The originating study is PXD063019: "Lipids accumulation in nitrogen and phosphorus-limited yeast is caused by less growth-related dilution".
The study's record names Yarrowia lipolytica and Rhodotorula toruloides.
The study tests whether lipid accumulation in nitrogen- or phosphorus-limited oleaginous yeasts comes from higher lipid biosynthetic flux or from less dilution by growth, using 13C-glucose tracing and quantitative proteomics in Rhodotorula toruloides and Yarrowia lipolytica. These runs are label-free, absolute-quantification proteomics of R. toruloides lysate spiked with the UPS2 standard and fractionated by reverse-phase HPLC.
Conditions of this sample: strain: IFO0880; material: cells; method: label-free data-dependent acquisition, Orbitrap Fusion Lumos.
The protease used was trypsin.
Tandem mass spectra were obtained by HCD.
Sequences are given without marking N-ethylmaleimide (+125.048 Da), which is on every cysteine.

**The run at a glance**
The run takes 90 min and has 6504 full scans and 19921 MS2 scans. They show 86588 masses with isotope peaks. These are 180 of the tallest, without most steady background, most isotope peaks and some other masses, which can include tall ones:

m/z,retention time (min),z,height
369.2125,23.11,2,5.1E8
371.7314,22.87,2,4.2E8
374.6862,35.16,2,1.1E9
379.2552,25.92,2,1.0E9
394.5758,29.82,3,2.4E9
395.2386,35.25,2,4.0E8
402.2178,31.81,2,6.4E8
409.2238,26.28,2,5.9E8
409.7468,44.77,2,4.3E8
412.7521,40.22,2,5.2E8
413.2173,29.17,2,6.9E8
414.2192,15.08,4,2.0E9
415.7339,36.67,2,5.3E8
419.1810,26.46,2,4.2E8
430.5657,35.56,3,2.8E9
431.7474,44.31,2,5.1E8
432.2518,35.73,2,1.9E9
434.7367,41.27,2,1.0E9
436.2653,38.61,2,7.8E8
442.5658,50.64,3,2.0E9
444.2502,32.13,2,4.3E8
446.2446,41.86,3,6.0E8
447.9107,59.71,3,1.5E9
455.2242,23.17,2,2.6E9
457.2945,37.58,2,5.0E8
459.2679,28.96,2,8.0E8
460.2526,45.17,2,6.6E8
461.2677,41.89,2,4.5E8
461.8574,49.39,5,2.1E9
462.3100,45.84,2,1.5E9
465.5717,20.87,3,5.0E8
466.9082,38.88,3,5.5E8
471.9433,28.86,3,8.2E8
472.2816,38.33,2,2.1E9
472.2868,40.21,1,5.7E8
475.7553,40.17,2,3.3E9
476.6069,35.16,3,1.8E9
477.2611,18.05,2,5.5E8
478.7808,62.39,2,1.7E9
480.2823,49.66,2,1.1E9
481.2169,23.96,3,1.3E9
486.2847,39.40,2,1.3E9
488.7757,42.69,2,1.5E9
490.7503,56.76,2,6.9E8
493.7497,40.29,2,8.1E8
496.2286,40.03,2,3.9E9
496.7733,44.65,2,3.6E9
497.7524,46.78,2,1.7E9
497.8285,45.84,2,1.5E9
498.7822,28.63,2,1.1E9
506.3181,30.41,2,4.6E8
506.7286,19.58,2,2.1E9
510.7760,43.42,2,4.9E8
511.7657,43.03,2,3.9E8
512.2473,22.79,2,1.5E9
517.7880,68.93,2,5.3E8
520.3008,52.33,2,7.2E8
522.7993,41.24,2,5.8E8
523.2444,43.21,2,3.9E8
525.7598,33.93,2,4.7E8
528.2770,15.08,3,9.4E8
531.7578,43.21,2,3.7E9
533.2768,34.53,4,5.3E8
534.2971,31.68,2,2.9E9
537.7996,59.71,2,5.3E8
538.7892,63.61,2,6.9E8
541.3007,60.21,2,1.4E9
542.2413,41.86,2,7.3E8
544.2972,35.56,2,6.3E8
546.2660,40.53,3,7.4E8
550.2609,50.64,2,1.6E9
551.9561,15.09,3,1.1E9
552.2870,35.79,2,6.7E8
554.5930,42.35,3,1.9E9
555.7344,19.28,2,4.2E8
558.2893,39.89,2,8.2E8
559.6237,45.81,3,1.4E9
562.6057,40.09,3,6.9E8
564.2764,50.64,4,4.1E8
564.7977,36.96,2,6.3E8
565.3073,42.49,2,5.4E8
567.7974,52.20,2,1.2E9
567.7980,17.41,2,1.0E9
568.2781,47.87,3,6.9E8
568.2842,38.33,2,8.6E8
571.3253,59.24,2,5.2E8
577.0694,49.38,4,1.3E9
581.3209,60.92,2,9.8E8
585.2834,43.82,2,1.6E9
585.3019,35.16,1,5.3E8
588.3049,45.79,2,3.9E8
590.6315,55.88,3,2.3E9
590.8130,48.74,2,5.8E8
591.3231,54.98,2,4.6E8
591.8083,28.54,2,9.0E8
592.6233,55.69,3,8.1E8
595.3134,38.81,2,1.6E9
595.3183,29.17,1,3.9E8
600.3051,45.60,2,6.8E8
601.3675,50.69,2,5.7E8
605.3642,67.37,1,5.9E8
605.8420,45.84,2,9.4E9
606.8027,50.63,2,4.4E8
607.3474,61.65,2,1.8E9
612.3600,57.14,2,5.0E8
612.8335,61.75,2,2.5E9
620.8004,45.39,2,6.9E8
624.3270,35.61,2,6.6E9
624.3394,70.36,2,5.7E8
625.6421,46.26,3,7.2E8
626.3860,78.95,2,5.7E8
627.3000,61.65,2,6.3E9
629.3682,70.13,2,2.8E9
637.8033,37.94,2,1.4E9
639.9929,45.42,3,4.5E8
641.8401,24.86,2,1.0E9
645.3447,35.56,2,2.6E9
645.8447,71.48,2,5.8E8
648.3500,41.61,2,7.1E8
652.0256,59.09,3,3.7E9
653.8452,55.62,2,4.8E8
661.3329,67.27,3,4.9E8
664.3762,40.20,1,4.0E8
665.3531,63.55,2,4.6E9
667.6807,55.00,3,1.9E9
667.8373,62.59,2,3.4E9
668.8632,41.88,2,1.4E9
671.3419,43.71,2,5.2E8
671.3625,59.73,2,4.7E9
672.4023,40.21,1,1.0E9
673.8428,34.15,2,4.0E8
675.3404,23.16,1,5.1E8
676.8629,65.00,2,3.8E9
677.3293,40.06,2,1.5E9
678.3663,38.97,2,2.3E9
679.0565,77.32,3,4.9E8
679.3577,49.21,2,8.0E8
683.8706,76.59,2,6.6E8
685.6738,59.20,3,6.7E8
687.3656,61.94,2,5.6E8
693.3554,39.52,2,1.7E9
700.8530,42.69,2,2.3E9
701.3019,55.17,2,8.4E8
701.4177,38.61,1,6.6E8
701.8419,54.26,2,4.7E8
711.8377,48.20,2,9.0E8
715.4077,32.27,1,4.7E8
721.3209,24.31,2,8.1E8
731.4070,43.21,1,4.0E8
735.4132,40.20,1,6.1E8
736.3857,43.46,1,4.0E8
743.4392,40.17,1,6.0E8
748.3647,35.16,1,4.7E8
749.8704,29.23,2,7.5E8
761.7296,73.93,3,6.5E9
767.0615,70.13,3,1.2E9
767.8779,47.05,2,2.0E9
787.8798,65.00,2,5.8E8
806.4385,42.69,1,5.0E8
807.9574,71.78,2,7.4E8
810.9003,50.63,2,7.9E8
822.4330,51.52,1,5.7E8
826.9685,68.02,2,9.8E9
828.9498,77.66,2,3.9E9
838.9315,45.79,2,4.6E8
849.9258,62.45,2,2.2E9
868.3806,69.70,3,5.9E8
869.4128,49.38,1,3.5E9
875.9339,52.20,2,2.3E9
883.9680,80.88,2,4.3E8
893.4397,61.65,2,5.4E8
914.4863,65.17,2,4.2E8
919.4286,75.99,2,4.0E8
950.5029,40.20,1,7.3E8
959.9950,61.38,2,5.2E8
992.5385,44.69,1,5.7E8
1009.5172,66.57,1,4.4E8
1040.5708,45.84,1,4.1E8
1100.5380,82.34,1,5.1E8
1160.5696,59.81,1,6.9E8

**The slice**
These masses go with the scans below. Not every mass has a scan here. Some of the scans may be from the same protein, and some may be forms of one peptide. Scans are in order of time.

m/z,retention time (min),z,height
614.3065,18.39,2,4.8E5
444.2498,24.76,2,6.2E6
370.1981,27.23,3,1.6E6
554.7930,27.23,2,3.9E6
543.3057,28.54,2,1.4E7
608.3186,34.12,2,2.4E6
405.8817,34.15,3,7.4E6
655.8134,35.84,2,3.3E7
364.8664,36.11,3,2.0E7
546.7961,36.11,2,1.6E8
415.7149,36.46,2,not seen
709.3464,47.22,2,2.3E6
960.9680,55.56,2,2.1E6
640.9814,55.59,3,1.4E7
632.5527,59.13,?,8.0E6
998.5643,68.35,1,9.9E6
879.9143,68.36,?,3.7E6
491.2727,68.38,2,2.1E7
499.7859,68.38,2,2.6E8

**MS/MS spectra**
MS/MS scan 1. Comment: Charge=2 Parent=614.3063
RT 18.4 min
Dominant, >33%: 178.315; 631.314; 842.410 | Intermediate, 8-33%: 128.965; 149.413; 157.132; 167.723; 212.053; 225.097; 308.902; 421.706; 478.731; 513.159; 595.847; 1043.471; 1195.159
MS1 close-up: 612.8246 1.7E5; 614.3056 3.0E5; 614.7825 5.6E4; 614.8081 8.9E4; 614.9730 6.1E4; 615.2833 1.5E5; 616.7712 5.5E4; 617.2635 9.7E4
Best hit: ALSNPNPQSGSR
Confidence in the match: probable
Other possibilities: nothing close
Peak annotations:
ion	m/z
a2	157.13
y8^2	421.71
y9^2	478.73
y6	631.31
y8	842.41
y10	1043.47

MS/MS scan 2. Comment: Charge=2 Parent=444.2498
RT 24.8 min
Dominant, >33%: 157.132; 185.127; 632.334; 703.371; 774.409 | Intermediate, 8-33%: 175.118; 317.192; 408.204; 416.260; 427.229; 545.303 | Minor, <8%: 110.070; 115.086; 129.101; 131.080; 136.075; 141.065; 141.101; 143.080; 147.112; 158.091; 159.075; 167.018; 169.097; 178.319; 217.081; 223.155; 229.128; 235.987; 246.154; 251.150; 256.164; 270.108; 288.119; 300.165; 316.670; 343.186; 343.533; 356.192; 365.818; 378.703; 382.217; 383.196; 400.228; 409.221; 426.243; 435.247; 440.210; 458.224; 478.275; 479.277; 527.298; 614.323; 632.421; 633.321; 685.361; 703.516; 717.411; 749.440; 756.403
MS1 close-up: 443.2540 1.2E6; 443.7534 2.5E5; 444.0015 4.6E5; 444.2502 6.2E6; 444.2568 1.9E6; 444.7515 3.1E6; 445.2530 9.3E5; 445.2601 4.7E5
Best hit: LAASEVAAR
Confidence in the match: secure
Other possibilities: nothing close
Peak annotations:
ion	m/z
AA-28 internal	115.09
AS-28 internal	131.08
AS-18 internal	141.07
AA internal	143.08
a2	157.13
y1-17	158.09
AS internal	159.08
y1	175.12
b2	185.13
SE internal	217.08
y2-17	229.13
y2	246.15
b3	256.16
ASE-18 internal	270.11
ASE internal	288.12
y3-17	300.17
y6^2	316.67
y3	317.19
y7-18^2	343.19
y8-18^2	378.70
y4	416.26
parent-18^2	435.25
y5-18	527.30
y5	545.30
y6-18	614.32
y6	632.33
y7-18	685.36
y7	703.37
y8-18	756.40
y8	774.41

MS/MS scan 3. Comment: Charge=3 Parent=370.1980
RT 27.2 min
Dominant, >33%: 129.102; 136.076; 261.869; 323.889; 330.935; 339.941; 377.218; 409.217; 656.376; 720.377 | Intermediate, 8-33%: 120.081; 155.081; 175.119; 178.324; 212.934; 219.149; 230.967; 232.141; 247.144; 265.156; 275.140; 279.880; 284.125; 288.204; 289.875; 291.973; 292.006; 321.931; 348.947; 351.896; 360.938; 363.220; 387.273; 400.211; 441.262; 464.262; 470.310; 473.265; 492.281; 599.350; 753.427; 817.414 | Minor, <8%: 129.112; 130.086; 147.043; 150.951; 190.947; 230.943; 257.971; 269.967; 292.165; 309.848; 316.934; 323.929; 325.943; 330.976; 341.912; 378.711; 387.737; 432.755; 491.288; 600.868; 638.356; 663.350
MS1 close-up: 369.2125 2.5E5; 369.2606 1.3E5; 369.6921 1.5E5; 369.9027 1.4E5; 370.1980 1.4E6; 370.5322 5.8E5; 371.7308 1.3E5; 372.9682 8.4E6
Best hit: YKPGEM[Oxidation]VLR
Confidence in the match: secure
Other possibilities: nothing close
Peak annotations:
ion	m/z
immonium R	129.11
immonium Y	136.08
y1	175.12
b2-17	275.14
PGE internal	284.13
y2	288.20
b2	292.17
y7-64^2	377.22
y3	387.27
y7-18^2	400.21
y7^2	409.22
y8-64^2	441.26
y8-18^2	464.26
y4-64	470.31
y8^2	473.27
y5-64	599.35
y6-64	656.38
y5	663.35
y6	720.38
y7-64	753.43

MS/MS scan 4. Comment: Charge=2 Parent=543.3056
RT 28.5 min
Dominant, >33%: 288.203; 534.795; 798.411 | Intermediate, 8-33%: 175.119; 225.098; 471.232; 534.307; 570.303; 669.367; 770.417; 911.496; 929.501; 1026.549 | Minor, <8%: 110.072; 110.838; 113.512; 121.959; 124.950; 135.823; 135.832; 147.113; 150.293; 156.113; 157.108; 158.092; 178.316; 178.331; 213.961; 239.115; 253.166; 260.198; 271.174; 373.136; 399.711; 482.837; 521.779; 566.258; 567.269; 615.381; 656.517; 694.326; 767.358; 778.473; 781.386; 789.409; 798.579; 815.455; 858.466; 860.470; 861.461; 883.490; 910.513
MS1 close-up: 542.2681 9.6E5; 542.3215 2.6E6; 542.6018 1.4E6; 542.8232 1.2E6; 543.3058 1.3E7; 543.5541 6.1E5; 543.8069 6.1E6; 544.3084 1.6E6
Best hit: RANEVVELR
Confidence in the match: secure
Other possibilities: nothing close
Peak annotations:
ion	m/z
y1-18	157.11
y1-17	158.09
y1	175.12
y2-17	271.17
y2	288.20
b7^2	399.71
b4	471.23
parent-18^2	534.31
parent-17^2	534.80
b5	570.30
y5	615.38
b6	669.37
a7	770.42
b7-17	781.39
b7	798.41
y7	858.47
b8	911.50
y8	929.50

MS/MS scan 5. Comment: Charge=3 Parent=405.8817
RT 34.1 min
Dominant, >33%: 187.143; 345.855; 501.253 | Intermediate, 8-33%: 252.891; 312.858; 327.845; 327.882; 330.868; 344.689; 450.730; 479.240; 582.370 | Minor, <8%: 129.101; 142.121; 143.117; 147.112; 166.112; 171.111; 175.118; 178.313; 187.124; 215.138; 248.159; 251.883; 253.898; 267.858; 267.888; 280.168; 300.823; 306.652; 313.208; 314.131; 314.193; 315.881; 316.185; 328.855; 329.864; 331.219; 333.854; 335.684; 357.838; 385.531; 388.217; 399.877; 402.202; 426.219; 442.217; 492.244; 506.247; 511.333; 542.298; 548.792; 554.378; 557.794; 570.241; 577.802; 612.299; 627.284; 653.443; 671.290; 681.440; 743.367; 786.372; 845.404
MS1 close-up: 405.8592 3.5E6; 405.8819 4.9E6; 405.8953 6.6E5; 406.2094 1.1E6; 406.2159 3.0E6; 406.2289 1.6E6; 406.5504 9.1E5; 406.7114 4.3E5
Best hit: TITPDELDRR
Confidence in the match: secure
Other possibilities: nothing close
Peak annotations:
ion	m/z
y2^2	166.11
y1	175.12
a2	187.14
b2	215.14
y4^2	280.17
y7^3	300.82
y2-18	313.21
TPD internal	314.13
y2-17	314.19
b3	316.19
y2	331.22
y5-18^2	335.68
y5^2	344.69
parent-18^3	399.88
y6^2	402.20
y7-17^2	442.22
y7^2	450.73
y8-18^2	492.24
y8^2	501.25
y4-17	542.30
y9-18^2	548.79
y9^2	557.79
PDELD internal	570.24
y6-17	786.37

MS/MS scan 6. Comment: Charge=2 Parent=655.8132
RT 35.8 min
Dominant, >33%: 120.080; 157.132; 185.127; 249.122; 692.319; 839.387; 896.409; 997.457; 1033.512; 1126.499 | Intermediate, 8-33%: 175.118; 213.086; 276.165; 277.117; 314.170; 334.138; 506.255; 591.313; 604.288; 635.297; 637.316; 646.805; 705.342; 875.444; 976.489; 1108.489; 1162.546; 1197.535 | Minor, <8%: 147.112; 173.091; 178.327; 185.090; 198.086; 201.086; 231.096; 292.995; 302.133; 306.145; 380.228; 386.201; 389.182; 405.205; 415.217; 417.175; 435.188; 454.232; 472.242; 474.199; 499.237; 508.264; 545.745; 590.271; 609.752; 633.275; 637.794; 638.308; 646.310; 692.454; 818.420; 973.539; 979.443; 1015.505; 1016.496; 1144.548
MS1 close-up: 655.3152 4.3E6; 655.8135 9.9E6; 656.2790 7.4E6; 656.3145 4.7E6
Best hit: LAETGFGETETR
Confidence in the match: secure
Other possibilities: nothing close
Peak annotations:
ion	m/z
immonium F	120.08
a2	157.13
AE-28 internal	173.09
y1	175.12
b2	185.13
AE internal	201.09
ET-18 internal	213.09
ET internal	231.10
y2	276.17
AET internal	302.13
TGF internal	306.15
b3	314.17
y3	405.21
b4	415.22
b5-18	454.23
b5	472.24
y9^2	499.24
y4	506.26
y11-18^2	590.27
y5	635.30
parent-18^2	646.81
y6	692.32
y7	839.39
y8	896.41
y9-18	979.44
y9	997.46
y10-18	1108.49
y10	1126.50
y11	1197.54
Likely interfering peptide: FEGTGLTAEQEK, 2+, precursor 655.31. Ions: y1 147.11, b2 277.12, b3 334.14, b4 435.19, y5 604.29, y6 705.34, y7 818.42, y8 875.44, y9 976.49, y10 1033.51

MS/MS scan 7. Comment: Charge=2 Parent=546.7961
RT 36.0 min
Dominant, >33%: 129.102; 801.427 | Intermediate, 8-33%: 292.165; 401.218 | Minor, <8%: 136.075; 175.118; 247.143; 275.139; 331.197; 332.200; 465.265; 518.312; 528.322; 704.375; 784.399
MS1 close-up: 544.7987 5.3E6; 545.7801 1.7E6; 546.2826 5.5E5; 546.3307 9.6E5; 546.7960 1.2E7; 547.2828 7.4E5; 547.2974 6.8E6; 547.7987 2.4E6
Relative to scan 3, the neutral mass is about 15.99 Da lighter. The peaks in common include scan 3's b2 and y1. Moved by the same mass, divided by the ion's charge: scan 3's y6 to 704.38, y7^2 to 401.22, y8^2 to 465.27.
Best hit: YKPGEMVLR
Confidence in the match: secure
Other possibilities: nothing close
Peak annotations:
ion	m/z
immonium Y	136.08
y1	175.12
b2-17	275.14
b2	292.17
y7^2	401.22
y8^2	465.27
y4	518.31
y6	704.38
y7-17	784.40
y7	801.43

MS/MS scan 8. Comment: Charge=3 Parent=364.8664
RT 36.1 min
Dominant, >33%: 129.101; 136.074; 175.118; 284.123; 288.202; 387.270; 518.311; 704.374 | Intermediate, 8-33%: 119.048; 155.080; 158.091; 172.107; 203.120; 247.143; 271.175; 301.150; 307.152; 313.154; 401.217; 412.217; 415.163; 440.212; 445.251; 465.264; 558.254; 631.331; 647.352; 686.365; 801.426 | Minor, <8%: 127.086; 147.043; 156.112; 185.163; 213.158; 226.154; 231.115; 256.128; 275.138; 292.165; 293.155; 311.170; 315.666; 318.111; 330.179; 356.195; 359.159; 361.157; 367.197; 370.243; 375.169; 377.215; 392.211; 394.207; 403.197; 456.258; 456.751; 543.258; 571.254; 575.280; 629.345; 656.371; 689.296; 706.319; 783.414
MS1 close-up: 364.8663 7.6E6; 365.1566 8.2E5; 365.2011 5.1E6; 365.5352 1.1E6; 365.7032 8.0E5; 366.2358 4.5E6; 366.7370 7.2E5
Same neutral mass as scan 7, in a different charge state and at about the same time. Recurring here: that scan's b2, y1, y4, y6, y7, y7^2 and y8^2.
Best hit: YKPGEMVLR
Confidence in the match: secure
Other possibilities: nothing close
Peak annotations:
ion	m/z
PG-28 internal	127.09
immonium Y	136.07
PG internal	155.08
y1-17	158.09
y1	175.12
VL-28 internal	185.16
MV-28 internal	203.12
VL internal	213.16
KP internal	226.15
MV internal	231.12
y2-17	271.18
b2-17	275.14
PGE internal	284.12
y2	288.20
b2	292.17
y5-17^2	315.67
GEM internal	318.11
y3-17	370.24
y3	387.27
y7-18^2	392.21
y7^2	401.22
b7^2	403.20
KPGE internal	412.22
PGEM internal	415.16
y8-18^2	456.26
y8-17^2	456.75
y8^2	465.26
y4	518.31
b5-17	558.25
b5	575.28
y5-18	629.35
y5	647.35
y6-18	686.37
b6-17	689.30
y6	704.37
b6	706.32
y7-18	783.41
y7	801.43

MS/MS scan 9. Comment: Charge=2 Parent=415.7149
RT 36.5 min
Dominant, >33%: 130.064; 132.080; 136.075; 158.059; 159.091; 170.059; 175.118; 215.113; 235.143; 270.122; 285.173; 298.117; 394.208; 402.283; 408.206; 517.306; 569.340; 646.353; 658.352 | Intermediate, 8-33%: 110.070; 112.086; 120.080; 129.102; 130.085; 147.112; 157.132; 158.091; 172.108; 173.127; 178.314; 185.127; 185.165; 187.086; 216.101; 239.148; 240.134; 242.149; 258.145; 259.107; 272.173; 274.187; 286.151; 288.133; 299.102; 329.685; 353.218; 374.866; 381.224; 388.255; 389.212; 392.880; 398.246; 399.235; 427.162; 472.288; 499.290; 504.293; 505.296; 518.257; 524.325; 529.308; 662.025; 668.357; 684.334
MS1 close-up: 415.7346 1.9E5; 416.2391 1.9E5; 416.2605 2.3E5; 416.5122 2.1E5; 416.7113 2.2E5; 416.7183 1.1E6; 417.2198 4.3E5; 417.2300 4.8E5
Best hit: no confident match

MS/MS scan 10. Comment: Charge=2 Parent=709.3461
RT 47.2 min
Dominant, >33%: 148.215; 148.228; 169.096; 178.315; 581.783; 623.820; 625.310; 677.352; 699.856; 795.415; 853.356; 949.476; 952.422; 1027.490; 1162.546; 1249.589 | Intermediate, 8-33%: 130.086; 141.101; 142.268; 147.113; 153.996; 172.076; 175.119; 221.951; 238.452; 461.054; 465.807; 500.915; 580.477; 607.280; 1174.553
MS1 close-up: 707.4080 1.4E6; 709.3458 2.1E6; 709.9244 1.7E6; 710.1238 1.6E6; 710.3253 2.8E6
Best hit: APSPLVDDSM[Oxidation]LEK
Confidence in the match: probable
Other possibilities: nothing close
Peak annotations:
ion	m/z
y1-17	130.09
a2	141.10
y1	147.11
b2	169.10
y10^2	581.78
y7	853.36
y8	952.42
y11	1249.59

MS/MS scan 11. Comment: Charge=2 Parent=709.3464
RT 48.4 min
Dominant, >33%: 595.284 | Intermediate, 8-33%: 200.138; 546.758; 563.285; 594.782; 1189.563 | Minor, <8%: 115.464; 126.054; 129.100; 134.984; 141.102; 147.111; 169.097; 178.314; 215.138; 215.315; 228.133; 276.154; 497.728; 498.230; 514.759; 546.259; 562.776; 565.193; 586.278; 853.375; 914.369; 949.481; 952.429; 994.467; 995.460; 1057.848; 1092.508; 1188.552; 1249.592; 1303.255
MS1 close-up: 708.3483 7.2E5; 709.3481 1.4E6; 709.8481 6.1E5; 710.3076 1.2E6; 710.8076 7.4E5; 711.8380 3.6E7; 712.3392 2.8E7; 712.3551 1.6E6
The same precursor as scan 10. Shared peaks include scan 10's b2, y1, y8 and y11.
Best hit: APSPLVDDSM[Oxidation]LEK
Confidence in the match: probable
Other possibilities: nothing close
Peak annotations:
ion	m/z
y1-18	129.10
a2	141.10
y1	147.11
b2	169.10
a3	228.13
y2	276.15
y8	952.43
y11	1249.59

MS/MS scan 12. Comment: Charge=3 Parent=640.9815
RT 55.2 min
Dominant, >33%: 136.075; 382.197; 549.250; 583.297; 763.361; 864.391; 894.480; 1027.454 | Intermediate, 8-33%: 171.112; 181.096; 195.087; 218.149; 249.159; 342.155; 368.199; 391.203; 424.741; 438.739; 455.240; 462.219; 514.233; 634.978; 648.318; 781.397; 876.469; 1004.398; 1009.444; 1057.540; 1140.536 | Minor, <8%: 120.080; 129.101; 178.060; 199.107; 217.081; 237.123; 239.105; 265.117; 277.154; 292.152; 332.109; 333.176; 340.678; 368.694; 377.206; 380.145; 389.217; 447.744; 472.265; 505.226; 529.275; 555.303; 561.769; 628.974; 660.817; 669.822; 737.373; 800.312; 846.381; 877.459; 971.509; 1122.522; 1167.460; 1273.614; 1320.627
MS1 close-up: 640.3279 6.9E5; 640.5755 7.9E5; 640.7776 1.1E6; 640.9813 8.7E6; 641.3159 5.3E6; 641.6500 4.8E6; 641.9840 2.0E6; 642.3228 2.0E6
Best hit: GHFIQPTIYTDVSEDAK
Confidence in the match: secure
Other possibilities: nothing close
Peak annotations:
ion	m/z
immonium F	120.08
y1-18	129.10
immonium Y	136.08
PT-28 internal	171.11
PT-18 internal	181.10
b2	195.09
PT internal	199.11
TD internal	217.08
y2	218.15
YT-28 internal	237.12
IY-28 internal	249.16
YT internal	265.12
IY internal	277.15
b5^2	292.15
SED internal	332.11
y3	333.18
b6^2	340.68
b3	342.16
YTD internal	380.15
b7-18^2	382.20
FIQ internal	389.22
b7^2	391.20
b8-18^2	438.74
b8^2	447.74
b4	455.24
y4	462.22
y9-18^2	505.23
y9^2	514.23
b9^2	529.28
y5	549.25
a5	555.30
y10-18^2	561.77
b5	583.30
parent-18^3	634.98
y6	648.32
y12-18^2	660.82
y12^2	669.82
b7	781.40
y8-18	846.38
y8	864.39
b8-18	876.47
b8-17	877.46
b8	894.48
y9-18	1009.44
y9	1027.45
b9	1057.54
y10-18	1122.52
y10	1140.54
b11	1273.61
y12-18	1320.63

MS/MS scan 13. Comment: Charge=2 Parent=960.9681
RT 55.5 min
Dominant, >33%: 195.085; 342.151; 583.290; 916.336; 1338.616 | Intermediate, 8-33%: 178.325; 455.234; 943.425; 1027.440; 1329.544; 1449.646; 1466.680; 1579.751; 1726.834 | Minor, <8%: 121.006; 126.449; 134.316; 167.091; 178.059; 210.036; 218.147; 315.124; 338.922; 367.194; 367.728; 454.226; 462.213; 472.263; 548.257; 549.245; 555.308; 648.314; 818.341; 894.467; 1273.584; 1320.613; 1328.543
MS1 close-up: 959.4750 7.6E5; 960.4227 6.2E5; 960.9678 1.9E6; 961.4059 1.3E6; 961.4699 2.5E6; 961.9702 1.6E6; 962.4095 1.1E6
The same neutral mass as scan 12, in a different charge state and at about the same time. Shared peaks include that scan's b4, b5, b8, y2, y4, y5, y6 and y9.
Best hit: GHFIQPTIYTDVSEDAK
Confidence in the match: secure
Other possibilities: nothing close
Peak annotations:
ion	m/z
a2	167.09
b2	195.09
y2	218.15
b3	342.15
b4	455.23
y4	462.21
y5	549.25
b5	583.29
y6	648.31
b8	894.47
y9	1027.44
y12-18	1320.61
y12	1338.62
y13-17	1449.65
y13	1466.68
y14	1579.75
y15	1726.83

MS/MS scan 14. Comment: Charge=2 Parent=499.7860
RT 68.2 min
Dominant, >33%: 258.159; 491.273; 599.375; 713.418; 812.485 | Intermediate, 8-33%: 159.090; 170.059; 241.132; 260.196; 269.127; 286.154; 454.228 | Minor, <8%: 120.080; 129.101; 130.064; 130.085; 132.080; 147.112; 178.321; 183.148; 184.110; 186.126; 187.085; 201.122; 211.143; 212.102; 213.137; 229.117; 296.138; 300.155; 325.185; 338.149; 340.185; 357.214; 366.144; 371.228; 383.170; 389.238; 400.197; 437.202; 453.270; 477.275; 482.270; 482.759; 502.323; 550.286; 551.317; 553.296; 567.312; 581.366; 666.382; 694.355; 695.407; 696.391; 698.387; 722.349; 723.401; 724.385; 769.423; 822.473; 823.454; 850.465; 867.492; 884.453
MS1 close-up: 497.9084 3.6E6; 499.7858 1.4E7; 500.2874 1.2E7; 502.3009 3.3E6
Best hit: WVNPLELK
Confidence in the match: secure
Other possibilities: nothing close
Peak annotations:
ion	m/z
y1-18	129.10
y1-17	130.09
y1	147.11
immonium W	159.09
PL-28 internal	183.15
PL internal	211.14
NP internal	212.10
a2	258.16
y2	260.20
b2	286.15
NPL internal	325.19
PLE internal	340.19
y6^2	357.21
y3-18	371.23
b3-17	383.17
y3	389.24
b3	400.20
PLEL internal	453.27
NPLE internal	454.23
parent-17^2	491.27
y4	502.32
y5-18	581.37
y5	599.38
y6-18	695.41
y6-17	696.39
y6	713.42
b6-17	722.35
y7	812.49

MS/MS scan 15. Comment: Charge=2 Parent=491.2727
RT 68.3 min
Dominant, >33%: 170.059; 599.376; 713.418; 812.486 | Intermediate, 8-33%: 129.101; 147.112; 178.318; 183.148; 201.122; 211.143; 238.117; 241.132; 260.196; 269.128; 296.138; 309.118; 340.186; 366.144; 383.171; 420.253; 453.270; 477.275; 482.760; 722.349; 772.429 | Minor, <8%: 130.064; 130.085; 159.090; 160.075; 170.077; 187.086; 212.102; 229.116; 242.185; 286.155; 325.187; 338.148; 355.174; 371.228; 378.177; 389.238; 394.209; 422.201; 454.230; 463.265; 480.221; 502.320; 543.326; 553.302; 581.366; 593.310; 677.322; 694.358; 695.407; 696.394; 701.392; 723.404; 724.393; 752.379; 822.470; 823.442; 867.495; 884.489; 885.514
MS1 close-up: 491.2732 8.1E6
Best hit: none found

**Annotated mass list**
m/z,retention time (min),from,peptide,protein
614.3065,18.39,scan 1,ALSNPNPQSGSR,FGENESH: predicted gene_7.9 protein (A0A0K3CFM0)
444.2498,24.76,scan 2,LAASEVAAR,FGENESH: predicted gene_7.9 protein (A0A0K3CFM0)
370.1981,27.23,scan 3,YKPGEM[Oxidation]VLR,glutamine--tRNA ligase (A0A0K3CGC5)
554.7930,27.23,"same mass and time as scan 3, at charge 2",YKPGEM[Oxidation]VLR,glutamine--tRNA ligase (A0A0K3CGC5)
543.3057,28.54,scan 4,RANEVVELR,glutamine--tRNA ligase (A0A0K3CGC5)
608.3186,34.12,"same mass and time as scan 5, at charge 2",TITPDELDRR,glutamine--tRNA ligase (A0A0K3CGC5)
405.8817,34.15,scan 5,TITPDELDRR,glutamine--tRNA ligase (A0A0K3CGC5)
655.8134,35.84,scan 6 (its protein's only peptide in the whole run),LAETGFGETETR,Protein arginine methyltransferase NDUFAF7 (A0A0K3C3Q9) (rests on one peptide)
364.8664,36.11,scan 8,YKPGEMVLR,glutamine--tRNA ligase (A0A0K3CGC5)
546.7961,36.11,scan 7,YKPGEMVLR,glutamine--tRNA ligase (A0A0K3CGC5)
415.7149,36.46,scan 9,unassigned,-
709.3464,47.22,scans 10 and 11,APSPLVDDSM[Oxidation]LEK,Proteasome subunit alpha type (A0A511KD17)
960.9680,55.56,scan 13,GHFIQPTIYTDVSEDAK,Aldehyde/histidinol dehydrogenase (A0A0K3CMN4)
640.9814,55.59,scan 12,GHFIQPTIYTDVSEDAK,Aldehyde/histidinol dehydrogenase (A0A0K3CMN4)
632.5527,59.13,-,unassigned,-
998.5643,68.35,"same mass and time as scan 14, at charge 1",WVNPLELK,glutamine--tRNA ligase (A0A0K3CGC5)
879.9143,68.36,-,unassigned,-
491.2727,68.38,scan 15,unassigned,-
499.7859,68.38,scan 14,WVNPLELK,glutamine--tRNA ligase (A0A0K3CGC5)

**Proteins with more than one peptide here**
- Scans 1 and 2: 2 peptides of FGENESH: predicted gene_7.9 protein (FGENESH: predicted gene_7.9, A0A0K3CFM0). These scans cover residues 578-589 and 1790-1798 of its 2266 residues.
- Scans 3, 4, 5, 7, 8 and 14: 4 peptides of glutamine--tRNA ligase (FGENESH: predicted gene_3.558, A0A0K3CGC5). These scans cover residues 122-131, 166-173, 395-403 and 751-759 of its 825 residues.